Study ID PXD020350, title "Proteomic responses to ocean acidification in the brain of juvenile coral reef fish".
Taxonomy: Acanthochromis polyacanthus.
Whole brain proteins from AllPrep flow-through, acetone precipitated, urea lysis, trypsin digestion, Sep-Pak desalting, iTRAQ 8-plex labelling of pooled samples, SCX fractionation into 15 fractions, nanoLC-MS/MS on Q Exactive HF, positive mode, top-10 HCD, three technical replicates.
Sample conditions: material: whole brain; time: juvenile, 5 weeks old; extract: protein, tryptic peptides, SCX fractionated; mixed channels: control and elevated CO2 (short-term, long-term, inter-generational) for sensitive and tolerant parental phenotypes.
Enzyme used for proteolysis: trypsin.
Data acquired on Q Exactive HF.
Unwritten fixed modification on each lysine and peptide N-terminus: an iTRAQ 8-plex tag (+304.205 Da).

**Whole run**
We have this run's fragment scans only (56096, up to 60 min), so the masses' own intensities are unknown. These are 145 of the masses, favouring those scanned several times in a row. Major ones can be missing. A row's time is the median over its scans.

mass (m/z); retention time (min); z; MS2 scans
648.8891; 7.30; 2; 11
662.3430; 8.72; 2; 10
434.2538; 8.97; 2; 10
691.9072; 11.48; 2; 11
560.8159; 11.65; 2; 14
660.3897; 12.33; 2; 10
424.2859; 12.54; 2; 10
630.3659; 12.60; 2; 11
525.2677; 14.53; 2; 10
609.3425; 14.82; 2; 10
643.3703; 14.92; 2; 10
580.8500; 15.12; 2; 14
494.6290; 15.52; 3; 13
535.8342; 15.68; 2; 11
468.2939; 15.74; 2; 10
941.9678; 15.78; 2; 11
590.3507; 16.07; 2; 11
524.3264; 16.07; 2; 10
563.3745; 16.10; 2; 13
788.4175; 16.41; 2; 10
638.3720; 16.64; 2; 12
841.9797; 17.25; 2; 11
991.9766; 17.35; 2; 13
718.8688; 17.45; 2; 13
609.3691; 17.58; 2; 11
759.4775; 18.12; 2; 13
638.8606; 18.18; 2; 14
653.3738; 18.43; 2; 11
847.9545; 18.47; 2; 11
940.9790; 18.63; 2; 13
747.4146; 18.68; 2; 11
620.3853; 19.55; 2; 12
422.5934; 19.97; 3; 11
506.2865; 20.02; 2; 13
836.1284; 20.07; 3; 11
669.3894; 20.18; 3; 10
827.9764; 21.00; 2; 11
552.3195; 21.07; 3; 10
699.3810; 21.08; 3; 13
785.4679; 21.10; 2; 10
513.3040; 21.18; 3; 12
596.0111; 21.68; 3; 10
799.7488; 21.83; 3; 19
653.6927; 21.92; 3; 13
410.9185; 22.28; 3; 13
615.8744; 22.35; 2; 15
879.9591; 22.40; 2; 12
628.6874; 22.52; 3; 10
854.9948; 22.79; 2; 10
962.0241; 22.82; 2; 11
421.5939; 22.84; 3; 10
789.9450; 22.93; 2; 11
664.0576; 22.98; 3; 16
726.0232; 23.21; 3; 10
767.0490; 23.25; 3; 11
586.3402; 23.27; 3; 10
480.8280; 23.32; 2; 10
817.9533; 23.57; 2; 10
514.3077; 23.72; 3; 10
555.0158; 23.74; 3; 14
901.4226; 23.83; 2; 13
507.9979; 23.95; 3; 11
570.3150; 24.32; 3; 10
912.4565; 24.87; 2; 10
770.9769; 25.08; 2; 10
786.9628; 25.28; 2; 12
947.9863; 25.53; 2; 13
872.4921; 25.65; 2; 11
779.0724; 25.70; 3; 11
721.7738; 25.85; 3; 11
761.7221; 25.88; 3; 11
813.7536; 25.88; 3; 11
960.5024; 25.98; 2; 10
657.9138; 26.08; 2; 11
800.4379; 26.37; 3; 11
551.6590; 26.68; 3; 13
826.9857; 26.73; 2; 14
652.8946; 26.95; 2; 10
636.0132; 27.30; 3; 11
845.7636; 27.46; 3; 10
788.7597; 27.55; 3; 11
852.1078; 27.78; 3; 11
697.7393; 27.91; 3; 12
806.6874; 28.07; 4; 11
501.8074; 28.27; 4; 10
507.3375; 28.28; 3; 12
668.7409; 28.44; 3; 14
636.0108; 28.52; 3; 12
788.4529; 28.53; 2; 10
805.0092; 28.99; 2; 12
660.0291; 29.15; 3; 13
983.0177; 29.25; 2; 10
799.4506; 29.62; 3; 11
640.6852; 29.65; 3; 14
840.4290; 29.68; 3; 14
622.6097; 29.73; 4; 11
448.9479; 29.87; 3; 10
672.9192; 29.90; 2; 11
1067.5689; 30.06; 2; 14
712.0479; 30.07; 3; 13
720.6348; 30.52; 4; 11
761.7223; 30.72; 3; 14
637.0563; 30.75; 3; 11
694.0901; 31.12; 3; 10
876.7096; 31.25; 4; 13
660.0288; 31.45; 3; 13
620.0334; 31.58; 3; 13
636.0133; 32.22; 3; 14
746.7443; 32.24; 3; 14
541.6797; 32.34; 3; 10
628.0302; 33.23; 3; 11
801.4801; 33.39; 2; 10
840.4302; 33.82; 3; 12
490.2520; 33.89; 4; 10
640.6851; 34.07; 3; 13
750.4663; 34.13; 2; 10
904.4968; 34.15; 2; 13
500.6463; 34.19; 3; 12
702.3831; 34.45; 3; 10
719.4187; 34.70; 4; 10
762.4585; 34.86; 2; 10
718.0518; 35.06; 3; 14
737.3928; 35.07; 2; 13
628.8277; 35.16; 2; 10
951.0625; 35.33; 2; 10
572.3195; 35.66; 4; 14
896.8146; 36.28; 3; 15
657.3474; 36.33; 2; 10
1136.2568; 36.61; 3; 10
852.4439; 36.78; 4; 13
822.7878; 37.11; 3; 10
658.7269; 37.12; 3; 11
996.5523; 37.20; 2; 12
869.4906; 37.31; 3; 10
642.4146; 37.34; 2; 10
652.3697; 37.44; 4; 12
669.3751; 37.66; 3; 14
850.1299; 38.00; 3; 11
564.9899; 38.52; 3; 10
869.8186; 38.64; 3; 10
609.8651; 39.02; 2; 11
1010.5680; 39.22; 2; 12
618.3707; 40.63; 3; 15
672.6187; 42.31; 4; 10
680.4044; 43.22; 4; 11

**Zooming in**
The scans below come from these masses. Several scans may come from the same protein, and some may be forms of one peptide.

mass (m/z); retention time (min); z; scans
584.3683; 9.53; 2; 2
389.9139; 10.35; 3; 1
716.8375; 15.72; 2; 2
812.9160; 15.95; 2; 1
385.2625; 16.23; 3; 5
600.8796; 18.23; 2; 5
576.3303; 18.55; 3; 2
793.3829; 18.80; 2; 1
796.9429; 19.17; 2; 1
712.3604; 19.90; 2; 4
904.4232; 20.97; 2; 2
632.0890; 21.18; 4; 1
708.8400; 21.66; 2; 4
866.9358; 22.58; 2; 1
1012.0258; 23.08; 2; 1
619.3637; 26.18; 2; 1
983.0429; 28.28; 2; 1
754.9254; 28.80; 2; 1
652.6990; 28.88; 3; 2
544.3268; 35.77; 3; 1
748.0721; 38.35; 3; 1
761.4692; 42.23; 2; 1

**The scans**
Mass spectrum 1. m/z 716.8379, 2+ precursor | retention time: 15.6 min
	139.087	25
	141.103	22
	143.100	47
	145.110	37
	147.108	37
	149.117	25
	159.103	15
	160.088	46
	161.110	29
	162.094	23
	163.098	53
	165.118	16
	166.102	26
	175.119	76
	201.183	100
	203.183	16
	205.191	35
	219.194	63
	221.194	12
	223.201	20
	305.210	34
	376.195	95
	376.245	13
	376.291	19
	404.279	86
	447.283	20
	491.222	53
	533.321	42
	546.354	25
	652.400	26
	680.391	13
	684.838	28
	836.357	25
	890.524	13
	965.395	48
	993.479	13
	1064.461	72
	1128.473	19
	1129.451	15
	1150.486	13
Putative IDs:
1. VEFM[+15.9949]DDSNR (prob. 99%)
Protein: Small ribosomal subunit protein eS28 (A0A3Q1HMY1)
Peak identities:
	139.087	25 [none]
	141.103	22 [none]
	143.100	47 [none]
	145.110	37 [none]
	147.108	37 [none]
	149.117	25 [none]
	159.103	15 [none]
	160.088	46 [none]
	161.110	29 [none]
	162.094	23 [none]
	163.098	53 [none]
	165.118	16 [none]
	166.102	26 [none]
	175.119	76 [y(1)]
	201.183	100 [none]
	203.183	16 [none]
	205.191	35 [none]
	219.194	63 [none]
	221.194	12 [none]
	223.201	20 [none]
	305.210	34 [cleaved tag]
	376.195	95 [y(3)]
	376.245	13 [none]
	376.291	19 [a(1)]
	404.279	86 [b(1)]
	447.283	20 [none]
	491.222	53 [y(4)]
	533.321	42 [b(2)]
	546.354	25 [none]
	652.400	26 [a(3)]
	680.391	13 [b(3)]
	684.838	28 [p-CH4SO^2]
	836.357	25 [y(7)-CH4SO]
	890.524	13 [none]
	965.395	48 [y(8)-CH4SO]
	993.479	13 [b(6)-CH4SO]
	1064.461	72 [none]
	1128.473	19 [none]
	1129.451	15 [none]
	1150.486	13 [none]

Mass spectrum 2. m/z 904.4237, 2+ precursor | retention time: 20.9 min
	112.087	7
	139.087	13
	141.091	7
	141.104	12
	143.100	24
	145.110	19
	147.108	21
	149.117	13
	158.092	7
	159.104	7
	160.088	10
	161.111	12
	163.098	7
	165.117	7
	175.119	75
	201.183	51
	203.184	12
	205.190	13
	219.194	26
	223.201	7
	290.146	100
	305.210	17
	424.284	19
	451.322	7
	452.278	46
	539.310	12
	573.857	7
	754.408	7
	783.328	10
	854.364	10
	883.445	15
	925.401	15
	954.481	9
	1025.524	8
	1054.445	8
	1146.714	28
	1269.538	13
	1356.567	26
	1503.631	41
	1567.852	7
Putative IDs:
1. FSSQEAASSFGDDR (prob. 99%)
Protein: Propionyl-CoA carboxylase alpha chain, mitochondrial (A0A3Q1ECV9)
Peak identities:
	112.087	7 [R-NH3 immonium]
	139.087	13 [none]
	141.091	7 [none]
	141.104	12 [none]
	143.100	24 [none]
	145.110	19 [none]
	147.108	21 [none]
	149.117	13 [none]
	158.092	7 [y(1)-NH3]
	159.104	7 [none]
	160.088	10 [none]
	161.111	12 [none]
	163.098	7 [none]
	165.117	7 [none]
	175.119	75 [y(1)]
	201.183	51 [none]
	203.184	12 [none]
	205.190	13 [none]
	219.194	26 [none]
	223.201	7 [none]
	290.146	100 [y(2)]
	305.210	17 [cleaved tag]
	424.284	19 [a(1)]
	451.322	7 [none]
	452.278	46 [b(1)]
	539.310	12 [b(2)]
	573.857	7 [none]
	754.408	7 [b(4)]
	783.328	10 [y(7)]
	854.364	10 [y(8)]
	883.445	15 [b(5)]
	925.401	15 [y(9)]
	954.481	9 [b(6)]
	1025.524	8 [b(7)]
	1054.445	8 [y(10)]
	1146.714	28 [none]
	1269.538	13 [y(12)]
	1356.567	26 [y(13)]
	1503.631	41 [none]
	1567.852	7 [none]

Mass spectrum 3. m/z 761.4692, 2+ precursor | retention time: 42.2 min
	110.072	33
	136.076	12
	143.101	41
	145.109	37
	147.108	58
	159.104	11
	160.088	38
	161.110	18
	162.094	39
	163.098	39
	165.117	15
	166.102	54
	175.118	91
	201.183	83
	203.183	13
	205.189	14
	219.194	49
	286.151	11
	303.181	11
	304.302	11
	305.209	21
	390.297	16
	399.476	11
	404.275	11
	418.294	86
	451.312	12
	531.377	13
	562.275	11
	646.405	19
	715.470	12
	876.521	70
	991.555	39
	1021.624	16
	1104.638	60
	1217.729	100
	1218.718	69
Putative IDs:
1. LLDYLVVVGAR (prob. 99%)
Protein: MAP kinase-activating death domain protein (A0A3Q1EN92)
Peak identities:
	110.072	33 [none]
	136.076	12 [Y immonium]
	143.101	41 [none]
	145.109	37 [none]
	147.108	58 [none]
	159.104	11 [none]
	160.088	38 [none]
	161.110	18 [none]
	162.094	39 [none]
	163.098	39 [none]
	165.117	15 [none]
	166.102	54 [none]
	175.118	91 [y(1)]
	201.183	83 [none]
	203.183	13 [none]
	205.189	14 [none]
	219.194	49 [none]
	286.151	11 [y(3)-NH3]
	303.181	11 [y(3)]
	304.302	11 [none]
	305.209	21 [cleaved tag]
	390.297	16 [a(1)]
	399.476	11 [none]
	404.275	11 [none]
	418.294	86 [b(1)]
	451.312	12 [none]
	531.377	13 [b(2)]
	562.275	11 [none]
	646.405	19 [b(3)]
	715.470	12 [none]
	876.521	70 [y(8)]
	991.555	39 [y(9)]
	1021.624	16 [b(6)]
	1104.638	60 [y(10)]
	1217.729	100 [none]
	1218.718	69 [none]

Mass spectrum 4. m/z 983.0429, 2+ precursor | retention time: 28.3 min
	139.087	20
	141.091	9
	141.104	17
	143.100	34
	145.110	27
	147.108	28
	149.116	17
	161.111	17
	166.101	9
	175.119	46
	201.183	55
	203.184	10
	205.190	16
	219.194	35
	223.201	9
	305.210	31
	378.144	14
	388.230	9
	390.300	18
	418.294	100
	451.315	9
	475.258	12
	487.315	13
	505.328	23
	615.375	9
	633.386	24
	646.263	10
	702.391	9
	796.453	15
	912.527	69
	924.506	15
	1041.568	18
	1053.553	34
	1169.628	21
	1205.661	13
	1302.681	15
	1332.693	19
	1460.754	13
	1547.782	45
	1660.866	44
Putative IDs:
1. LSQYQEPLNLSNVR (prob. 99%)
Protein: Propionyl-CoA carboxylase alpha chain, mitochondrial (A0A3Q1ECV9)
Peak identities:
	139.087	20 [none]
	141.091	9 [none]
	141.104	17 [none]
	143.100	34 [none]
	145.110	27 [none]
	147.108	28 [none]
	149.116	17 [none]
	161.111	17 [none]
	166.101	9 [none]
	175.119	46 [y(1)]
	201.183	55 [none]
	203.184	10 [none]
	205.190	16 [none]
	219.194	35 [none]
	223.201	9 [none]
	305.210	31 [cleaved tag]
	378.144	14 [none]
	388.230	9 [y(3)]
	390.300	18 [a(1)]
	418.294	100 [b(1)]
	451.315	9 [none]
	475.258	12 [y(4)]
	487.315	13 [b(2)-H2O]
	505.328	23 [b(2)]
	615.375	9 [b(3)-H2O]
	633.386	24 [b(3)]
	646.263	10 [none]
	702.391	9 [y(6)]
	796.453	15 [b(4)]
	912.527	69 [y(8)]
	924.506	15 [b(5)]
	1041.568	18 [y(9)]
	1053.553	34 [b(6)]
	1169.628	21 [y(10)]
	1205.661	13 [none]
	1302.681	15 [none]
	1332.693	19 [y(11)]
	1460.754	13 [y(12)]
	1547.782	45 [y(13)]
	1660.866	44 [none]

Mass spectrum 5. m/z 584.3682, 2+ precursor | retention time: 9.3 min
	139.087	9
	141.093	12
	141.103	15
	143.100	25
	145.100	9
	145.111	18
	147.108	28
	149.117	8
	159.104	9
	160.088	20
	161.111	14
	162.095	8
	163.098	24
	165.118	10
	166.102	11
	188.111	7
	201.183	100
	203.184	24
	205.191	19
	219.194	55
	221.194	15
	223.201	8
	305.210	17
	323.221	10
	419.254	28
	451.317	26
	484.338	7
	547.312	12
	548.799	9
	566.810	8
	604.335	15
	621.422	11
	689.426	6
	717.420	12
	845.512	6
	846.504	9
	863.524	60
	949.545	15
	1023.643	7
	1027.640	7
Putative IDs:
1. GAGGGLK (prob. 90%)
Protein: Phospholipase A2 receptor 1 (A0A3Q1F3G1)
Peak identities:
	139.087	9 [none]
	141.093	12 [none]
	141.103	15 [none]
	143.100	25 [none]
	145.100	9 [none]
	145.111	18 [none]
	147.108	28 [none]
	149.117	8 [none]
	159.104	9 [none]
	160.088	20 [none]
	161.111	14 [none]
	162.095	8 [none]
	163.098	24 [none]
	165.118	10 [none]
	166.102	11 [none]
	188.111	7 [none]
	201.183	100 [none]
	203.184	24 [none]
	205.191	19 [none]
	219.194	55 [none]
	221.194	15 [none]
	223.201	8 [none]
	305.210	17 [cleaved tag]
	323.221	10 [none]
	419.254	28 [none]
	451.317	26 [y(1)]
	484.338	7 [none]
	547.312	12 [b(4)]
	548.799	9 [none]
	566.810	8 [none]
	604.335	15 [b(5)]
	621.422	11 [y(3)]
	689.426	6 [a(6)]
	717.420	12 [b(6)]
	845.512	6 [none]
	846.504	9 [none]
	863.524	60 [none]
	949.545	15 [none]
	1023.643	7 [none]
	1027.640	7 [none]

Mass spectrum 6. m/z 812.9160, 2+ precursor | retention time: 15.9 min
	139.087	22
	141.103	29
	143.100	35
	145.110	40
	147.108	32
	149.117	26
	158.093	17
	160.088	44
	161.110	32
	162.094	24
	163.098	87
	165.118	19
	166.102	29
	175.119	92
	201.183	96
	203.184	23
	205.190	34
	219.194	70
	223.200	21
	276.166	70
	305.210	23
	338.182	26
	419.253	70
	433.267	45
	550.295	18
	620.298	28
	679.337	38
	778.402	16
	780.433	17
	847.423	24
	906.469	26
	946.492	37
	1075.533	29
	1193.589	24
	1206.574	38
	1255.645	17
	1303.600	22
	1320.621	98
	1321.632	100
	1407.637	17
Putative IDs:
1. NMEVQVSQETR (prob. 99%)
Protein: C-Jun-amino-terminal kinase-interacting protein 3 (A0A3Q1F4D4)
Peak identities:
	139.087	22 [none]
	141.103	29 [none]
	143.100	35 [none]
	145.110	40 [none]
	147.108	32 [none]
	149.117	26 [none]
	158.093	17 [y(1)-NH3]
	160.088	44 [none]
	161.110	32 [none]
	162.094	24 [none]
	163.098	87 [none]
	165.118	19 [none]
	166.102	29 [none]
	175.119	92 [y(1)]
	201.183	96 [none]
	203.184	23 [none]
	205.190	34 [none]
	219.194	70 [none]
	223.200	21 [none]
	276.166	70 [y(2)]
	305.210	23 [cleaved tag]
	338.182	26 [none]
	419.253	70 [b(1)]
	433.267	45 [none]
	550.295	18 [b(2)]
	620.298	28 [y(5)]
	679.337	38 [b(3)]
	778.402	16 [b(4)]
	780.433	17 [none]
	847.423	24 [y(7)]
	906.469	26 [b(5)]
	946.492	37 [y(8)]
	1075.533	29 [y(9)]
	1193.589	24 [none]
	1206.574	38 [y(10)]
	1255.645	17 [none]
	1303.600	22 [none]
	1320.621	98 [none]
	1321.632	100 [none]
	1407.637	17 [none]

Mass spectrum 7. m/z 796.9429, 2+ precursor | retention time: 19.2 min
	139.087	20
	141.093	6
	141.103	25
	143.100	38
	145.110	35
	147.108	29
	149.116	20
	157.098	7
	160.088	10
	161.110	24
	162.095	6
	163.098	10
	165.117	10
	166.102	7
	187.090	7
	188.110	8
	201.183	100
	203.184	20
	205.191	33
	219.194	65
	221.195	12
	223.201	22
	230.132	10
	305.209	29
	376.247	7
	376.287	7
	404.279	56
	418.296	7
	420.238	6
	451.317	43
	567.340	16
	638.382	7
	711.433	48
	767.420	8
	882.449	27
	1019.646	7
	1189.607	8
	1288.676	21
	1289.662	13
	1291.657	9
Putative IDs:
1. VYAEDPYK (prob. 99%)
Protein: Propionyl-CoA carboxylase alpha chain, mitochondrial (A0A3Q1ECV9)
Peak identities:
	139.087	20 [none]
	141.093	6 [none]
	141.103	25 [none]
	143.100	38 [none]
	145.110	35 [none]
	147.108	29 [none]
	149.116	20 [none]
	157.098	7 [none]
	160.088	10 [none]
	161.110	24 [none]
	162.095	6 [none]
	163.098	10 [none]
	165.117	10 [none]
	166.102	7 [none]
	187.090	7 [none]
	188.110	8 [none]
	201.183	100 [none]
	203.184	20 [none]
	205.191	33 [none]
	219.194	65 [none]
	221.195	12 [none]
	223.201	22 [none]
	230.132	10 [none]
	305.209	29 [cleaved tag]
	376.247	7 [none]
	376.287	7 [a(1)]
	404.279	56 [b(1)]
	418.296	7 [none]
	420.238	6 [none]
	451.317	43 [y(1)]
	567.340	16 [b(2)]
	638.382	7 [b(3)]
	711.433	48 [y(3)]
	767.420	8 [b(4)]
	882.449	27 [b(5)]
	1019.646	7 [none]
	1189.607	8 [y(7)]
	1288.676	21 [none]
	1289.662	13 [none]
	1291.657	9 [none]

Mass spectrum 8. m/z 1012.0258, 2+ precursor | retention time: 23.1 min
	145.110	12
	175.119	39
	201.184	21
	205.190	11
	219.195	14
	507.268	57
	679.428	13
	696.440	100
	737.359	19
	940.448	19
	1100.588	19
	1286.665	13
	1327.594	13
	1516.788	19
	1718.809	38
Putative IDs:
1. SDTESVTSSEPPILTR (prob. 90%)
Protein: MAP kinase-activating death domain protein (A0A3Q1EN92)
Peak identities:
	145.110	12 [none]
	175.119	39 [y(1)]
	201.184	21 [none]
	205.190	11 [none]
	219.195	14 [none]
	507.268	57 [b(2)]
	679.428	13 [none]
	696.440	100 [y(6)]
	737.359	19 [b(4)]
	940.448	19 [none]
	1100.588	19 [y(10)]
	1286.665	13 [none]
	1327.594	13 [b(10)]
	1516.788	19 [y(14)]
	1718.809	38 [none]

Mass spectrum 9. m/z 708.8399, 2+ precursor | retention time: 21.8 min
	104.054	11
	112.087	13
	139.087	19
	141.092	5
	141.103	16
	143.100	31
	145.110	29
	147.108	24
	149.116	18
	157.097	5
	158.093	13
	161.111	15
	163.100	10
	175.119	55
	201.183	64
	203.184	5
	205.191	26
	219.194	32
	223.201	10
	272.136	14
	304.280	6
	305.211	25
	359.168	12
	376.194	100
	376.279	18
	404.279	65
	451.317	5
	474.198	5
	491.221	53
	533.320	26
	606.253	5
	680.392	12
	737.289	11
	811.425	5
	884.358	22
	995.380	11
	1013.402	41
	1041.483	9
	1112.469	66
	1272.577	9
Against scan 1, this peptide measures about 16.00 Da lighter. Recurring here: that scan's b(1), b(2), b(3), y(1), y(3) and y(4).
Putative IDs:
1. VEFMDDSNR (prob. 99%)
Protein: Small ribosomal subunit protein eS28 (A0A3Q1HMY1)
Peak identities:
	104.054	11 [M immonium]
	112.087	13 [R-NH3 immonium]
	139.087	19 [none]
	141.092	5 [none]
	141.103	16 [none]
	143.100	31 [none]
	145.110	29 [none]
	147.108	24 [none]
	149.116	18 [none]
	157.097	5 [none]
	158.093	13 [y(1)-NH3]
	161.111	15 [none]
	163.100	10 [none]
	175.119	55 [y(1)]
	201.183	64 [none]
	203.184	5 [none]
	205.191	26 [none]
	219.194	32 [none]
	223.201	10 [none]
	272.136	14 [y(2)-NH3]
	304.280	6 [none]
	305.211	25 [cleaved tag]
	359.168	12 [y(3)-NH3]
	376.194	100 [y(3)]
	376.279	18 [none]
	404.279	65 [b(1)]
	451.317	5 [none]
	474.198	5 [y(4)-NH3]
	491.221	53 [y(4)]
	533.320	26 [b(2)]
	606.253	5 [y(5)]
	680.392	12 [b(3)]
	737.289	11 [y(6)]
	811.425	5 [b(4)]
	884.358	22 [y(7)]
	995.380	11 [y(8)-H2O]
	1013.402	41 [y(8)]
	1041.483	9 [b(6)]
	1112.469	66 [none]
	1272.577	9 [none]

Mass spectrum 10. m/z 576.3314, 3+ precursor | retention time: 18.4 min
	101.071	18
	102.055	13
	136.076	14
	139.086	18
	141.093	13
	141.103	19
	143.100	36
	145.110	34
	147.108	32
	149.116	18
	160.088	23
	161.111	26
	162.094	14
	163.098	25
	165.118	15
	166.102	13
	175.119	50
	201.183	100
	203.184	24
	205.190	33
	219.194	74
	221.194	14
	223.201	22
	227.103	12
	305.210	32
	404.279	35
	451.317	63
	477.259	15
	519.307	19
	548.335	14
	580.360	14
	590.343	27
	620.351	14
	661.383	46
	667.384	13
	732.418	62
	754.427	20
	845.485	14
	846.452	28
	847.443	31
Putative IDs:
1. VDAAALQSSEK (prob. 99%)
Protein: Phenazine biosynthesis-like protein domain containing 2 (A0A3Q1FS95)
Peak identities:
	101.071	18 [Q immonium]
	102.055	13 [E immonium]
	136.076	14 [none]
	139.086	18 [none]
	141.093	13 [none]
	141.103	19 [none]
	143.100	36 [none]
	145.110	34 [none]
	147.108	32 [none]
	149.116	18 [none]
	160.088	23 [none]
	161.111	26 [none]
	162.094	14 [none]
	163.098	25 [none]
	165.118	15 [none]
	166.102	13 [none]
	175.119	50 [none]
	201.183	100 [none]
	203.184	24 [none]
	205.190	33 [none]
	219.194	74 [none]
	221.194	14 [none]
	223.201	22 [none]
	227.103	12 [none]
	305.210	32 [cleaved tag]
	404.279	35 [b(1)]
	451.317	63 [y(1)]
	477.259	15 [none]
	519.307	19 [b(2)]
	548.335	14 [none]
	580.360	14 [y(2)]
	590.343	27 [b(3)]
	620.351	14 [none]
	661.383	46 [b(4)]
	667.384	13 [y(3)]
	732.418	62 [b(5)]
	754.427	20 [y(4)]
	845.485	14 [none]
	846.452	28 [none]
	847.443	31 [none]

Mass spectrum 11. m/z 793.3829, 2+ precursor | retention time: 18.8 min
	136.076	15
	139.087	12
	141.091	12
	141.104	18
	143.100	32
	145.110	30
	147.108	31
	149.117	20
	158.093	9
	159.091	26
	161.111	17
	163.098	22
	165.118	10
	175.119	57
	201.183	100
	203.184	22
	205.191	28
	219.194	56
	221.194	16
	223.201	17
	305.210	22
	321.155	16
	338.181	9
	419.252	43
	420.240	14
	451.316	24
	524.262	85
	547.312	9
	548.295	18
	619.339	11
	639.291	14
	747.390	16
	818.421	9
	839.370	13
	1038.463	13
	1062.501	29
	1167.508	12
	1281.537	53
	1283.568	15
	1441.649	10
Putative IDs: not identified

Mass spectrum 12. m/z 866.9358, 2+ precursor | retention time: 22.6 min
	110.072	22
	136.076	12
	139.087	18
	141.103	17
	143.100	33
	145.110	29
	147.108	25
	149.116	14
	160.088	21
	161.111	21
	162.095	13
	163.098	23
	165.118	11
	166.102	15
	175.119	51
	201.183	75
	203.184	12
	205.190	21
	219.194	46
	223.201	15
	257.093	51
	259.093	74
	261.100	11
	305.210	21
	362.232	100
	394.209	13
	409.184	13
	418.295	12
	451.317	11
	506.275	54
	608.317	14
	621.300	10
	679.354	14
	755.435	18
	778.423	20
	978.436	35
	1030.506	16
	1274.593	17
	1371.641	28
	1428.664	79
Putative IDs:
1. GPPAQPMEDISMR (prob. 99%)
Protein: MAP kinase-activating death domain protein (A0A3Q1EN92)
Peak identities:
	110.072	22 [none]
	136.076	12 [none]
	139.087	18 [none]
	141.103	17 [none]
	143.100	33 [none]
	145.110	29 [none]
	147.108	25 [none]
	149.116	14 [none]
	160.088	21 [none]
	161.111	21 [none]
	162.095	13 [none]
	163.098	23 [none]
	165.118	11 [none]
	166.102	15 [none]
	175.119	51 [y(1)]
	201.183	75 [none]
	203.184	12 [none]
	205.190	21 [none]
	219.194	46 [none]
	223.201	15 [none]
	257.093	51 [none]
	259.093	74 [none]
	261.100	11 [none]
	305.210	21 [cleaved tag]
	362.232	100 [b(1)]
	394.209	13 [internal-PPAQ]
	409.184	13 [none]
	418.295	12 [none]
	451.317	11 [none]
	506.275	54 [y(4)]
	608.317	14 [none]
	621.300	10 [y(5)]
	679.354	14 [none]
	755.435	18 [b(5)]
	778.423	20 [none]
	978.436	35 [y(8)]
	1030.506	16 [none]
	1274.593	17 [y(11)]
	1371.641	28 [y(12)]
	1428.664	79 [none]

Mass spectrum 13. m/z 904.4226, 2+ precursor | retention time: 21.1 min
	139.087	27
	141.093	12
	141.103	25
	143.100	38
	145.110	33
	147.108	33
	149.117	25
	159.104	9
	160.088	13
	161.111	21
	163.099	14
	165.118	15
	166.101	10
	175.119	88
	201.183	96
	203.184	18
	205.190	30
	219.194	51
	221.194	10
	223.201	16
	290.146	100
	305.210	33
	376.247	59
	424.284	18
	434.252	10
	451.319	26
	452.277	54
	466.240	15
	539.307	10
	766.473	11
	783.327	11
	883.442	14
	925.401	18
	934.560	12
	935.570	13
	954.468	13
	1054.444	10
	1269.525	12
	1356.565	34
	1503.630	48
The same precursor as scan 2 and at about the same time. Recurring here: scan 2's b(5), y(1), y(2), y(7), y(9), y(10), y(12) and y(13).
Putative IDs:
1. FSSQEAASSFGDDR (prob. 99%)
Protein: Propionyl-CoA carboxylase alpha chain, mitochondrial (A0A3Q1ECV9)
Peak identities:
	139.087	27 [none]
	141.093	12 [none]
	141.103	25 [none]
	143.100	38 [none]
	145.110	33 [none]
	147.108	33 [none]
	149.117	25 [none]
	159.104	9 [none]
	160.088	13 [none]
	161.111	21 [none]
	163.099	14 [none]
	165.118	15 [none]
	166.101	10 [none]
	175.119	88 [y(1)]
	201.183	96 [none]
	203.184	18 [none]
	205.190	30 [none]
	219.194	51 [none]
	221.194	10 [none]
	223.201	16 [none]
	290.146	100 [y(2)]
	305.210	33 [cleaved tag]
	376.247	59 [none]
	424.284	18 [a(1)]
	434.252	10 [none]
	451.319	26 [none]
	452.277	54 [b(1)]
	466.240	15 [none]
	539.307	10 [b(2)]
	766.473	11 [none]
	783.327	11 [y(7)]
	883.442	14 [b(5)]
	925.401	18 [y(9)]
	934.560	12 [none]
	935.570	13 [none]
	954.468	13 [none]
	1054.444	10 [y(10)]
	1269.525	12 [y(12)]
	1356.565	34 [y(13)]
	1503.630	48 [none]

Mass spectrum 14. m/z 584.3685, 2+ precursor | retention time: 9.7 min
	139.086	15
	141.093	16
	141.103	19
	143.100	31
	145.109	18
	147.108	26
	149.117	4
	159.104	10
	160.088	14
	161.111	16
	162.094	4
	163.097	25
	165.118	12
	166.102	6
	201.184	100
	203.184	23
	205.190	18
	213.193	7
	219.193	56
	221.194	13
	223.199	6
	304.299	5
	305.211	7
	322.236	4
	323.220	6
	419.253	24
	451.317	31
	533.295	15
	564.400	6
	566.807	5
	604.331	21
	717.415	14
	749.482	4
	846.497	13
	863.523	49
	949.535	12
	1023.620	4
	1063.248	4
The same precursor as scan 5 and at about the same time. The peaks in common include scan 5's b(5), b(6) and y(1).
Putative IDs:
1. GAGGGLK (prob. 75%)
2. anything else (prob. 25%)
Protein: Phospholipase A2 receptor 1 (A0A3Q1F3G1), if the peptide is right
Peak identities:
	139.086	15 [none]
	141.093	16 [none]
	141.103	19 [none]
	143.100	31 [none]
	145.109	18 [none]
	147.108	26 [none]
	149.117	4 [none]
	159.104	10 [none]
	160.088	14 [none]
	161.111	16 [none]
	162.094	4 [none]
	163.097	25 [none]
	165.118	12 [none]
	166.102	6 [none]
	201.184	100 [none]
	203.184	23 [none]
	205.190	18 [none]
	213.193	7 [none]
	219.193	56 [none]
	221.194	13 [none]
	223.199	6 [none]
	304.299	5 [none]
	305.211	7 [cleaved tag]
	322.236	4 [none]
	323.220	6 [none]
	419.253	24 [none]
	451.317	31 [y(1)]
	533.295	15 [none]
	564.400	6 [y(2)]
	566.807	5 [none]
	604.331	21 [b(5)]
	717.415	14 [b(6)]
	749.482	4 [none]
	846.497	13 [none]
	863.523	49 [none]
	949.535	12 [none]
	1023.620	4 [none]
	1063.248	4 [none]

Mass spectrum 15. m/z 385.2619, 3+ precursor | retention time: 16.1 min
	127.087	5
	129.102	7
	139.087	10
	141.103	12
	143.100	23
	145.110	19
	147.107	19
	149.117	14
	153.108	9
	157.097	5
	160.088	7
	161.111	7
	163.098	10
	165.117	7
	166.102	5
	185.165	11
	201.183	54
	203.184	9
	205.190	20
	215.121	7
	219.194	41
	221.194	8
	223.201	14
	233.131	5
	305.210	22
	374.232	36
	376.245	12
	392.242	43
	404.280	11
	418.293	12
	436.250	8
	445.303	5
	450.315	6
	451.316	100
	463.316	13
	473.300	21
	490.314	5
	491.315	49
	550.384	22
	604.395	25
Putative IDs: no confident match

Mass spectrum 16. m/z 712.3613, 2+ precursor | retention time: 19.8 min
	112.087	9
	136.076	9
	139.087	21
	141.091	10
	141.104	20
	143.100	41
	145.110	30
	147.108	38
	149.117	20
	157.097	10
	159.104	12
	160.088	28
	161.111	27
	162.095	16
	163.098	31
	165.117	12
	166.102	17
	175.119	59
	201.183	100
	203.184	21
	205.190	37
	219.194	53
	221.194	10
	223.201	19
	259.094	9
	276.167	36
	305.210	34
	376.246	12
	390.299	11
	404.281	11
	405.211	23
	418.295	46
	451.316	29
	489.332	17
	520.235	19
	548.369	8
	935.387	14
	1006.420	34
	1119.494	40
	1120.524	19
Putative IDs:
1. IAWNDDETR (prob. 99%)
Protein: Propionyl-CoA carboxylase alpha chain, mitochondrial (A0A3Q1ECV9)
Peak identities:
	112.087	9 [R-NH3 immonium]
	136.076	9 [none]
	139.087	21 [none]
	141.091	10 [none]
	141.104	20 [none]
	143.100	41 [none]
	145.110	30 [none]
	147.108	38 [none]
	149.117	20 [none]
	157.097	10 [none]
	159.104	12 [none]
	160.088	28 [none]
	161.111	27 [none]
	162.095	16 [none]
	163.098	31 [none]
	165.117	12 [none]
	166.102	17 [none]
	175.119	59 [y(1)]
	201.183	100 [none]
	203.184	21 [none]
	205.190	37 [none]
	219.194	53 [none]
	221.194	10 [none]
	223.201	19 [none]
	259.094	9 [none]
	276.167	36 [y(2)]
	305.210	34 [cleaved tag]
	376.246	12 [none]
	390.299	11 [a(1)]
	404.281	11 [none]
	405.211	23 [y(3)]
	418.295	46 [b(1)]
	451.316	29 [none]
	489.332	17 [b(2)]
	520.235	19 [y(4)]
	548.369	8 [none]
	935.387	14 [y(7)]
	1006.420	34 [y(8)]
	1119.494	40 [none]
	1120.524	19 [none]

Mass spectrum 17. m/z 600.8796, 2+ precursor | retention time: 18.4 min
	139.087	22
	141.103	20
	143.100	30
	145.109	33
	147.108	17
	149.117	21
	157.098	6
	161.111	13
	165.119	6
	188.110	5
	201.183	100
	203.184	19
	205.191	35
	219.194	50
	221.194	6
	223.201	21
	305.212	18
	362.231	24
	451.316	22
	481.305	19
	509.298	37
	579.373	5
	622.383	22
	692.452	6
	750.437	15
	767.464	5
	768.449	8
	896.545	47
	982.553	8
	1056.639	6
Putative IDs: no peptide assigned

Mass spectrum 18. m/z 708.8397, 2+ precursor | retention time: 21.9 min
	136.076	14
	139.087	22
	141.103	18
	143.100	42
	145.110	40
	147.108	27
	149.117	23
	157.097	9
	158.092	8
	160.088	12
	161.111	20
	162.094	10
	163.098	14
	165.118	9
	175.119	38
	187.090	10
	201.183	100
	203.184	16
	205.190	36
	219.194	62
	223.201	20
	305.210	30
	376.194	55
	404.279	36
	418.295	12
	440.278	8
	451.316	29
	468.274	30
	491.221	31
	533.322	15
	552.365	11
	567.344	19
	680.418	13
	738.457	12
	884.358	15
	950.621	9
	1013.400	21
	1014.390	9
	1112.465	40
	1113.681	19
Same precursor as scan 9 and at about the same time. Recurring here: that scan's b(1), b(2), y(1), y(3), y(4), y(7) and y(8).
Putative IDs:
1. VEFMDDSNR (prob. 99%)
Protein: Small ribosomal subunit protein eS28 (A0A3Q1HMY1)
Peak identities:
	136.076	14 [none]
	139.087	22 [none]
	141.103	18 [none]
	143.100	42 [none]
	145.110	40 [none]
	147.108	27 [none]
	149.117	23 [none]
	157.097	9 [none]
	158.092	8 [y(1)-NH3]
	160.088	12 [none]
	161.111	20 [none]
	162.094	10 [none]
	163.098	14 [none]
	165.118	9 [none]
	175.119	38 [y(1)]
	187.090	10 [none]
	201.183	100 [none]
	203.184	16 [none]
	205.190	36 [none]
	219.194	62 [none]
	223.201	20 [none]
	305.210	30 [none]
	376.194	55 [y(3)]
	404.279	36 [b(1)]
	418.295	12 [none]
	440.278	8 [none]
	451.316	29 [none]
	468.274	30 [none]
	491.221	31 [y(4)]
	533.322	15 [b(2)]
	552.365	11 [none]
	567.344	19 [none]
	680.418	13 [none]
	738.457	12 [none]
	884.358	15 [y(7)]
	950.621	9 [none]
	1013.400	21 [y(8)]
	1014.390	9 [none]
	1112.465	40 [none]
	1113.681	19 [none]

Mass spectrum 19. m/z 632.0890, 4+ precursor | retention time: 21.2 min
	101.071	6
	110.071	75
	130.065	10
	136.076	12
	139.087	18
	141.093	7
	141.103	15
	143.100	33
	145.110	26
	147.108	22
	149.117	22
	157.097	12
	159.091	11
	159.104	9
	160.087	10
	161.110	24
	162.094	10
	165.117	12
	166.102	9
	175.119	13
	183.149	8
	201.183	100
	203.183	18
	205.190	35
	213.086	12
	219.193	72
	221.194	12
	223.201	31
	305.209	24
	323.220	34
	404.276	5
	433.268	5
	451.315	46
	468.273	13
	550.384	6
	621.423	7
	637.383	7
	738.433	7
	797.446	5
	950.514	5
Putative IDs: no reliable match

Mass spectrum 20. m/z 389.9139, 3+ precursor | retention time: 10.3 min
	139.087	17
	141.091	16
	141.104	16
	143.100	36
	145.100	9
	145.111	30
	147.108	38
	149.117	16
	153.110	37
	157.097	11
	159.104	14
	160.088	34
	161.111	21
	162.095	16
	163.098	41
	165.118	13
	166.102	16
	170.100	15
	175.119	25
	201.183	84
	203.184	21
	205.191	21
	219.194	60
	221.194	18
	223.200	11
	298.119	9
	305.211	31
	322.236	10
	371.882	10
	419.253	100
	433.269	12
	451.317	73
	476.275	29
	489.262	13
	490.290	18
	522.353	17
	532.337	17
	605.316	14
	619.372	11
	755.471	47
Putative IDs:
1. GAGGGLK (prob. 60%)
2. GAAAAAK (prob. 30%)
More than one peptide fits the precursor and some of the fragments.
Protein: Phospholipase A2 receptor 1 (A0A3Q1F3G1), if the peptide is right
Peak identities (best match):
	139.087	17 [none]
	141.091	16 [none]
	141.104	16 [none]
	143.100	36 [none]
	145.100	9 [none]
	145.111	30 [none]
	147.108	38 [none]
	149.117	16 [none]
	153.110	37 [none]
	157.097	11 [none]
	159.104	14 [none]
	160.088	34 [none]
	161.111	21 [none]
	162.095	16 [none]
	163.098	41 [none]
	165.118	13 [none]
	166.102	16 [none]
	170.100	15 [none]
	175.119	25 [none]
	201.183	84 [none]
	203.184	21 [none]
	205.191	21 [none]
	219.194	60 [none]
	221.194	18 [none]
	223.200	11 [none]
	298.119	9 [none]
	305.211	31 [cleaved tag]
	322.236	10 [none]
	371.882	10 [none]
	419.253	100 [none]
	433.269	12 [b(2)]
	451.317	73 [y(1)]
	476.275	29 [none]
	489.262	13 [none]
	490.290	18 [b(3)]
	522.353	17 [none]
	532.337	17 [none]
	605.316	14 [none]
	619.372	11 [none]
	755.471	47 [none]

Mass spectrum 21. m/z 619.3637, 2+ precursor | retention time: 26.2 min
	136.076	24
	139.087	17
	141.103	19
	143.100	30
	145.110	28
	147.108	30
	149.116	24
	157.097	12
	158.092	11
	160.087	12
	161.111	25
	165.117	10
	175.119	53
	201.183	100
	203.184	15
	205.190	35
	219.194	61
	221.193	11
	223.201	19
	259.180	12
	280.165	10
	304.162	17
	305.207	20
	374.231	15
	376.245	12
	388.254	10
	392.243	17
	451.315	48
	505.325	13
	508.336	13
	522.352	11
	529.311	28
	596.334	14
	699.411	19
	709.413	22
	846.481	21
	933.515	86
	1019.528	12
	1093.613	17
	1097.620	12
Putative IDs:
1. SFGLPSIGR (prob. 99%)
Protein: Propionyl-CoA carboxylase alpha chain, mitochondrial (A0A3Q1ECV9)
Peak identities:
	136.076	24 [none]
	139.087	17 [none]
	141.103	19 [none]
	143.100	30 [none]
	145.110	28 [none]
	147.108	30 [none]
	149.116	24 [none]
	157.097	12 [none]
	158.092	11 [y(1)-NH3]
	160.087	12 [none]
	161.111	25 [none]
	165.117	10 [none]
	175.119	53 [y(1)]
	201.183	100 [none]
	203.184	15 [none]
	205.190	35 [none]
	219.194	61 [none]
	221.193	11 [none]
	223.201	19 [none]
	259.180	12 [none]
	280.165	10 [none]
	304.162	17 [none]
	305.207	20 [none]
	374.231	15 [none]
	376.245	12 [none]
	388.254	10 [none]
	392.243	17 [b(1)]
	451.315	48 [none]
	505.325	13 [none]
	508.336	13 [none]
	522.352	11 [none]
	529.311	28 [y(5)]
	596.334	14 [b(3)]
	699.411	19 [y(7)]
	709.413	22 [b(4)]
	846.481	21 [y(8)]
	933.515	86 [none]
	1019.528	12 [none]
	1093.613	17 [none]
	1097.620	12 [none]

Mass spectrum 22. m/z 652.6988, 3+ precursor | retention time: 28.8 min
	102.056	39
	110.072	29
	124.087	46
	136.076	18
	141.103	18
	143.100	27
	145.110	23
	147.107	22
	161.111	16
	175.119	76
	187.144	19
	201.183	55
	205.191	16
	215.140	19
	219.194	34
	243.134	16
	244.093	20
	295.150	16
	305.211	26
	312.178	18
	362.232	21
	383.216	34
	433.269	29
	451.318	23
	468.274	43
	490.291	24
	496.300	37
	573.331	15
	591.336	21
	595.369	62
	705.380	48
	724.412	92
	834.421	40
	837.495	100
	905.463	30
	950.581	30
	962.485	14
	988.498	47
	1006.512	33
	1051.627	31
Putative IDs:
1. GAGTNEATIIEVLAHR (prob. 99%)
Protein: Annexin (A0A3Q1ERG5)
Peak identities:
	102.056	39 [E immonium]
	110.072	29 [H immonium]
	124.087	46 [none]
	136.076	18 [none]
	141.103	18 [none]
	143.100	27 [none]
	145.110	23 [none]
	147.107	22 [none]
	161.111	16 [none]
	175.119	76 [y(1)]
	187.144	19 [internal-TI-CO]
	201.183	55 [none]
	205.191	16 [none]
	215.140	19 [internal-TI]
	219.194	34 [none]
	243.134	16 [internal-IE]
	244.093	20 [internal-NE]
	295.150	16 [y(2)-NH3]
	305.211	26 [cleaved tag]
	312.178	18 [y(2)]
	362.232	21 [b(1)]
	383.216	34 [y(3)]
	433.269	29 [b(2)]
	451.318	23 [none]
	468.274	43 [none]
	490.291	24 [b(3)]
	496.300	37 [y(4)]
	573.331	15 [b(4)-H2O]
	591.336	21 [b(4)]
	595.369	62 [y(5)]
	705.380	48 [b(5)]
	724.412	92 [y(6)]
	834.421	40 [b(6)]
	837.495	100 [y(7)]
	905.463	30 [b(7)]
	950.581	30 [y(8)]
	962.485	14 [none]
	988.498	47 [b(8)-H2O]
	1006.512	33 [b(8)]
	1051.627	31 [y(9)]

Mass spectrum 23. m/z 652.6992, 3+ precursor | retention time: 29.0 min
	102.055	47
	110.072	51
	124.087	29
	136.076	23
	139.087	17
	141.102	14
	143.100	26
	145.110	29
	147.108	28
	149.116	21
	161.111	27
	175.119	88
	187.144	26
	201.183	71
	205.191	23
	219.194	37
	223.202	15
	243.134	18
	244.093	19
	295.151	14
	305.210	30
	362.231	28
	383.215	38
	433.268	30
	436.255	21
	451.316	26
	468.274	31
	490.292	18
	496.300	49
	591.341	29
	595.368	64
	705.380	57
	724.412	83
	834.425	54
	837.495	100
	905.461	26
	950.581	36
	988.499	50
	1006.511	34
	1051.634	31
Same precursor as scan 22 and at about the same time. Shared peaks include that scan's y(1), y(3), y(4), y(5), y(6), y(7), y(8) and y(9).
Putative IDs:
1. GAGTNEATIIEVLAHR (prob. 99%)
Protein: Annexin (A0A3Q1ERG5)
Peak identities:
	102.055	47 [E immonium]
	110.072	51 [H immonium]
	124.087	29 [none]
	136.076	23 [none]
	139.087	17 [none]
	141.102	14 [none]
	143.100	26 [none]
	145.110	29 [none]
	147.108	28 [none]
	149.116	21 [none]
	161.111	27 [none]
	175.119	88 [y(1)]
	187.144	26 [none]
	201.183	71 [none]
	205.191	23 [none]
	219.194	37 [none]
	223.202	15 [none]
	243.134	18 [internal-IE]
	244.093	19 [internal-NE]
	295.151	14 [y(2)-NH3]
	305.210	30 [none]
	362.231	28 [b(1)]
	383.215	38 [y(3)]
	433.268	30 [b(2)]
	436.255	21 [none]
	451.316	26 [none]
	468.274	31 [none]
	490.292	18 [b(3)]
	496.300	49 [y(4)]
	591.341	29 [b(4)]
	595.368	64 [y(5)]
	705.380	57 [b(5)]
	724.412	83 [y(6)]
	834.425	54 [b(6)]
	837.495	100 [y(7)]
	905.461	26 [b(7)]
	950.581	36 [y(8)]
	988.499	50 [b(8)-H2O]
	1006.511	34 [b(8)]
	1051.634	31 [y(9)]

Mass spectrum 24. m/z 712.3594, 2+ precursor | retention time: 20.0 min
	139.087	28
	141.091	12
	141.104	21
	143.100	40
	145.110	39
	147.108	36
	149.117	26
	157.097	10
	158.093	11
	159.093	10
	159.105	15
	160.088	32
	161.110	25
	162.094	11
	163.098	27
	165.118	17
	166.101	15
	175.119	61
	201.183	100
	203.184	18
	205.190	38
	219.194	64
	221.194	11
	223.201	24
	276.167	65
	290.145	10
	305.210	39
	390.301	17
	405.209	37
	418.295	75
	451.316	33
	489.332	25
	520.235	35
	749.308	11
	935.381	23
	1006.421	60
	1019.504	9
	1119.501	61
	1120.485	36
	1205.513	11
The same precursor as scan 16 and at about the same time. Shared peaks include that scan's b(1), b(2), y(1), y(2), y(3), y(4), y(7) and y(8).
Putative IDs:
1. IAWNDDETR (prob. 99%)
Protein: Propionyl-CoA carboxylase alpha chain, mitochondrial (A0A3Q1ECV9)
Peak identities:
	139.087	28 [none]
	141.091	12 [none]
	141.104	21 [none]
	143.100	40 [none]
	145.110	39 [none]
	147.108	36 [none]
	149.117	26 [none]
	157.097	10 [none]
	158.093	11 [y(1)-NH3]
	159.093	10 [W immonium]
	159.105	15 [none]
	160.088	32 [none]
	161.110	25 [none]
	162.094	11 [none]
	163.098	27 [none]
	165.118	17 [none]
	166.101	15 [none]
	175.119	61 [y(1)]
	201.183	100 [none]
	203.184	18 [none]
	205.190	38 [none]
	219.194	64 [none]
	221.194	11 [none]
	223.201	24 [none]
	276.167	65 [y(2)]
	290.145	10 [none]
	305.210	39 [cleaved tag]
	390.301	17 [a(1)]
	405.209	37 [y(3)]
	418.295	75 [b(1)]
	451.316	33 [none]
	489.332	25 [b(2)]
	520.235	35 [y(4)]
	749.308	11 [y(6)]
	935.381	23 [y(7)]
	1006.421	60 [y(8)]
	1019.504	9 [b(6)]
	1119.501	61 [none]
	1120.485	36 [none]
	1205.513	11 [none]

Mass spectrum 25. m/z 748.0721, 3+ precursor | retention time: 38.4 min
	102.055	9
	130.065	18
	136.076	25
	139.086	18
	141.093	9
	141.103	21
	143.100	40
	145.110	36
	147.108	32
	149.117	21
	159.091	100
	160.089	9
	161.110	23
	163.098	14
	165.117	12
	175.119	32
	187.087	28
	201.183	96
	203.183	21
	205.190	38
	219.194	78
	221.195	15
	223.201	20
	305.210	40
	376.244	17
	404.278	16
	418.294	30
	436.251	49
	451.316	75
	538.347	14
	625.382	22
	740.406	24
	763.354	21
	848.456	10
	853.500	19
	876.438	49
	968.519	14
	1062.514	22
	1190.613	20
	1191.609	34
Putative IDs:
1. MPDDLWLVDLDSSK (prob. 90%)
Protein: MAP kinase-activating death domain protein (A0A3Q1EN92)
Peak identities:
	102.055	9 [none]
	130.065	18 [none]
	136.076	25 [none]
	139.086	18 [none]
	141.093	9 [none]
	141.103	21 [none]
	143.100	40 [none]
	145.110	36 [none]
	147.108	32 [none]
	149.117	21 [none]
	159.091	100 [W immonium]
	160.089	9 [none]
	161.110	23 [none]
	163.098	14 [none]
	165.117	12 [none]
	175.119	32 [none]
	187.087	28 [none]
	201.183	96 [none]
	203.183	21 [none]
	205.190	38 [none]
	219.194	78 [none]
	221.195	15 [none]
	223.201	20 [none]
	305.210	40 [cleaved tag]
	376.244	17 [none]
	404.278	16 [none]
	418.294	30 [none]
	436.251	49 [b(1)]
	451.316	75 [y(1)]
	538.347	14 [y(2)]
	625.382	22 [y(3)]
	740.406	24 [y(4)]
	763.354	21 [b(4)]
	848.456	10 [none]
	853.500	19 [y(5)]
	876.438	49 [b(5)]
	968.519	14 [y(6)]
	1062.514	22 [b(6)]
	1190.613	20 [none]
	1191.609	34 [none]

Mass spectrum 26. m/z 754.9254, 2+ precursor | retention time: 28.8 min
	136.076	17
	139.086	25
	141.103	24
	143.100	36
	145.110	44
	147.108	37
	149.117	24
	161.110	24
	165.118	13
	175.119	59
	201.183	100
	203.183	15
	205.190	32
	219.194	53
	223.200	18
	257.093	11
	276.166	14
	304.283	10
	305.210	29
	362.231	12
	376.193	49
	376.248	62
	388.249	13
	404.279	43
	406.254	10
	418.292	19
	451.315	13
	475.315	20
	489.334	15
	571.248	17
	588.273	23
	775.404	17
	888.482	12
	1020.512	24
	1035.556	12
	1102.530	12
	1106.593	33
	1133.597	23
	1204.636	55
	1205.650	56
Putative IDs:
1. ALTFALPDNSR (prob. 99%)
Protein: MAP kinase-activating death domain protein (A0A3Q1EN92)
Peak identities:
	136.076	17 [none]
	139.086	25 [none]
	141.103	24 [none]
	143.100	36 [none]
	145.110	44 [none]
	147.108	37 [none]
	149.117	24 [none]
	161.110	24 [none]
	165.118	13 [none]
	175.119	59 [y(1)]
	201.183	100 [none]
	203.183	15 [none]
	205.190	32 [none]
	219.194	53 [none]
	223.200	18 [none]
	257.093	11 [none]
	276.166	14 [none]
	304.283	10 [none]
	305.210	29 [none]
	362.231	12 [none]
	376.193	49 [y(3)]
	376.248	62 [b(1)]
	388.249	13 [none]
	404.279	43 [none]
	406.254	10 [none]
	418.292	19 [none]
	451.315	13 [none]
	475.315	20 [none]
	489.334	15 [b(2)]
	571.248	17 [y(5)-NH3]
	588.273	23 [y(5)]
	775.404	17 [none]
	888.482	12 [none]
	1020.512	24 [y(9)]
	1035.556	12 [none]
	1102.530	12 [none]
	1106.593	33 [none]
	1133.597	23 [y(10)]
	1204.636	55 [none]
	1205.650	56 [none]

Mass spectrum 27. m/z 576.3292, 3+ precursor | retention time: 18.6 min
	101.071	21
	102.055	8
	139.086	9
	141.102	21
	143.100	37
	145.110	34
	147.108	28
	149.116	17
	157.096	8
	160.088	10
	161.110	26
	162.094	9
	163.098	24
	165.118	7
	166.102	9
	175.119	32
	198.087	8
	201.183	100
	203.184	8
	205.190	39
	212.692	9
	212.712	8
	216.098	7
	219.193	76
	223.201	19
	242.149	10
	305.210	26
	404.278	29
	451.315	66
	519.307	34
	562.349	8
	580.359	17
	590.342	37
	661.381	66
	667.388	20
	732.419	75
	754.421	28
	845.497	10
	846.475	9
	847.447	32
Same precursor as scan 10 and at about the same time. Shared peaks include that scan's b(2), b(3), b(4), b(5), y(1), y(2), y(3) and y(4).
Putative IDs:
1. VDAAALQSSEK (prob. 99%)
Protein: Phenazine biosynthesis-like protein domain containing 2 (A0A3Q1FS95)
Peak identities:
	101.071	21 [Q immonium]
	102.055	8 [E immonium]
	139.086	9 [none]
	141.102	21 [none]
	143.100	37 [none]
	145.110	34 [none]
	147.108	28 [none]
	149.116	17 [none]
	157.096	8 [none]
	160.088	10 [none]
	161.110	26 [none]
	162.094	9 [none]
	163.098	24 [none]
	165.118	7 [none]
	166.102	9 [none]
	175.119	32 [none]
	198.087	8 [none]
	201.183	100 [none]
	203.184	8 [none]
	205.190	39 [none]
	212.692	9 [none]
	212.712	8 [none]
	216.098	7 [none]
	219.193	76 [none]
	223.201	19 [none]
	242.149	10 [none]
	305.210	26 [cleaved tag]
	404.278	29 [b(1)]
	451.315	66 [y(1)]
	519.307	34 [b(2)]
	562.349	8 [a(3)]
	580.359	17 [y(2)]
	590.342	37 [b(3)]
	661.381	66 [b(4)]
	667.388	20 [y(3)]
	732.419	75 [b(5)]
	754.421	28 [y(4)]
	845.497	10 [b(6)]
	846.475	9 [none]
	847.447	32 [none]

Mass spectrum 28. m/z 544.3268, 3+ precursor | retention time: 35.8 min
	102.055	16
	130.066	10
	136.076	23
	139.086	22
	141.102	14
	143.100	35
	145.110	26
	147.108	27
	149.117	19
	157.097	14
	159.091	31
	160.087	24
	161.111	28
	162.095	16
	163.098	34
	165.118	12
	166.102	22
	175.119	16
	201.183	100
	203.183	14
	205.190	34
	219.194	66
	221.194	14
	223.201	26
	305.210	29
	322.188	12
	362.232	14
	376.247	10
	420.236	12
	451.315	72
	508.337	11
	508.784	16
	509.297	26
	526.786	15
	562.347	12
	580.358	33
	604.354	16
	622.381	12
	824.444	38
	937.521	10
Putative IDs: no reliable match

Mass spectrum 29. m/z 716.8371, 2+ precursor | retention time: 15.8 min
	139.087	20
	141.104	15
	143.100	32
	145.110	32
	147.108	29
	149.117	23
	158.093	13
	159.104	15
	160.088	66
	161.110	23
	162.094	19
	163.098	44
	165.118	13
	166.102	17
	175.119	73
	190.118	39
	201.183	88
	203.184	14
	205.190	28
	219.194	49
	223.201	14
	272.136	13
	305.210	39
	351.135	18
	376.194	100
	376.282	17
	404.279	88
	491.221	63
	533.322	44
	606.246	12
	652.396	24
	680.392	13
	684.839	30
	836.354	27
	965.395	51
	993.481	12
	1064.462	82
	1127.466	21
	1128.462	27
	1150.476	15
The same precursor as scan 1 and at about the same time. Recurring here: that scan's b(1), b(2), b(3), y(1), y(3) and y(4).
Putative IDs:
1. VEFM[+15.9949]DDSNR (prob. 99%)
Protein: Small ribosomal subunit protein eS28 (A0A3Q1HMY1)
Peak identities:
	139.087	20 [none]
	141.104	15 [none]
	143.100	32 [none]
	145.110	32 [none]
	147.108	29 [none]
	149.117	23 [none]
	158.093	13 [y(1)-NH3]
	159.104	15 [none]
	160.088	66 [none]
	161.110	23 [none]
	162.094	19 [none]
	163.098	44 [none]
	165.118	13 [none]
	166.102	17 [none]
	175.119	73 [y(1)]
	190.118	39 [none]
	201.183	88 [none]
	203.184	14 [none]
	205.190	28 [none]
	219.194	49 [none]
	223.201	14 [none]
	272.136	13 [y(2)-NH3]
	305.210	39 [cleaved tag]
	351.135	18 [none]
	376.194	100 [y(3)]
	376.282	17 [a(1)]
	404.279	88 [b(1)]
	491.221	63 [y(4)]
	533.322	44 [b(2)]
	606.246	12 [y(5)]
	652.396	24 [a(3)]
	680.392	13 [b(3)]
	684.839	30 [p-CH4SO^2]
	836.354	27 [y(7)-CH4SO]
	965.395	51 [y(8)-CH4SO]
	993.481	12 [b(6)-CH4SO]
	1064.462	82 [none]
	1127.466	21 [none]
	1128.462	27 [none]
	1150.476	15 [none]

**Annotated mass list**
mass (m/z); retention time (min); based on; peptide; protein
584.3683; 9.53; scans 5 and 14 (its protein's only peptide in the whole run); GAGGGLK; Phospholipase A2 receptor 1 (A0A3Q1F3G1) (rests on one peptide)
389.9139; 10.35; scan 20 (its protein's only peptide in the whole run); GAGGGLK (uncertain); Phospholipase A2 receptor 1 (A0A3Q1F3G1), if the peptide is right (rests on one peptide)
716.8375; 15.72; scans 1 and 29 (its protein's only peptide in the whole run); VEFM[+15.9949]DDSNR; Small ribosomal subunit protein eS28 (A0A3Q1HMY1) (rests on one peptide)
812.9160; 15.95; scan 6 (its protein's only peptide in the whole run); NMEVQVSQETR; C-Jun-amino-terminal kinase-interacting protein 3 (A0A3Q1F4D4) (rests on one peptide)
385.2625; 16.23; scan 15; unassigned; -
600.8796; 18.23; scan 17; unassigned; -
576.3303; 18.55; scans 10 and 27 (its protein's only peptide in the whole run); VDAAALQSSEK; Phenazine biosynthesis-like protein domain containing 2 (A0A3Q1FS95) (rests on one peptide)
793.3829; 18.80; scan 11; unassigned; -
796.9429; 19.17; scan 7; VYAEDPYK; Propionyl-CoA carboxylase alpha chain, mitochondrial (A0A3Q1ECV9)
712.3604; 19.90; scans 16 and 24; IAWNDDETR; Propionyl-CoA carboxylase alpha chain, mitochondrial (A0A3Q1ECV9)
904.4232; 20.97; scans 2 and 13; FSSQEAASSFGDDR; Propionyl-CoA carboxylase alpha chain, mitochondrial (A0A3Q1ECV9)
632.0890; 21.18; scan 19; unassigned; -
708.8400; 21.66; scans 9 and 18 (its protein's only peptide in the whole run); VEFMDDSNR; Small ribosomal subunit protein eS28 (A0A3Q1HMY1) (rests on one peptide)
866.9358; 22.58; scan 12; GPPAQPMEDISMR; MAP kinase-activating death domain protein (A0A3Q1EN92)
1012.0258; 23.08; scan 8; SDTESVTSSEPPILTR; MAP kinase-activating death domain protein (A0A3Q1EN92)
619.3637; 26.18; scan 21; SFGLPSIGR; Propionyl-CoA carboxylase alpha chain, mitochondrial (A0A3Q1ECV9)
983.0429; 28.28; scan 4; LSQYQEPLNLSNVR; Propionyl-CoA carboxylase alpha chain, mitochondrial (A0A3Q1ECV9)
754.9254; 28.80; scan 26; ALTFALPDNSR; MAP kinase-activating death domain protein (A0A3Q1EN92)
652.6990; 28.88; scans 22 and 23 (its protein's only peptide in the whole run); GAGTNEATIIEVLAHR; Annexin (A0A3Q1ERG5) (rests on one peptide)
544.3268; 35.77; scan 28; unassigned; -
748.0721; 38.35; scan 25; MPDDLWLVDLDSSK; MAP kinase-activating death domain protein (A0A3Q1EN92)
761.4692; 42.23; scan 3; LLDYLVVVGAR; MAP kinase-activating death domain protein (A0A3Q1EN92)

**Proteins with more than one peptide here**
- Scans 2, 4, 7, 13, 16, 21 and 24: 5 peptides of Propionyl-CoA carboxylase alpha chain, mitochondrial (A0A3Q1ECV9). These scans cover residues 147-155, 160-173 and 316-346 of its 644 residues.
- Scans 3, 8, 12, 25 and 26: 5 peptides of MAP kinase-activating death domain protein (A0A3Q1EN92). These scans cover residues 10-20, 293-303, 404-417, 1087-1102 and 1185-1197 of its 1546 residues.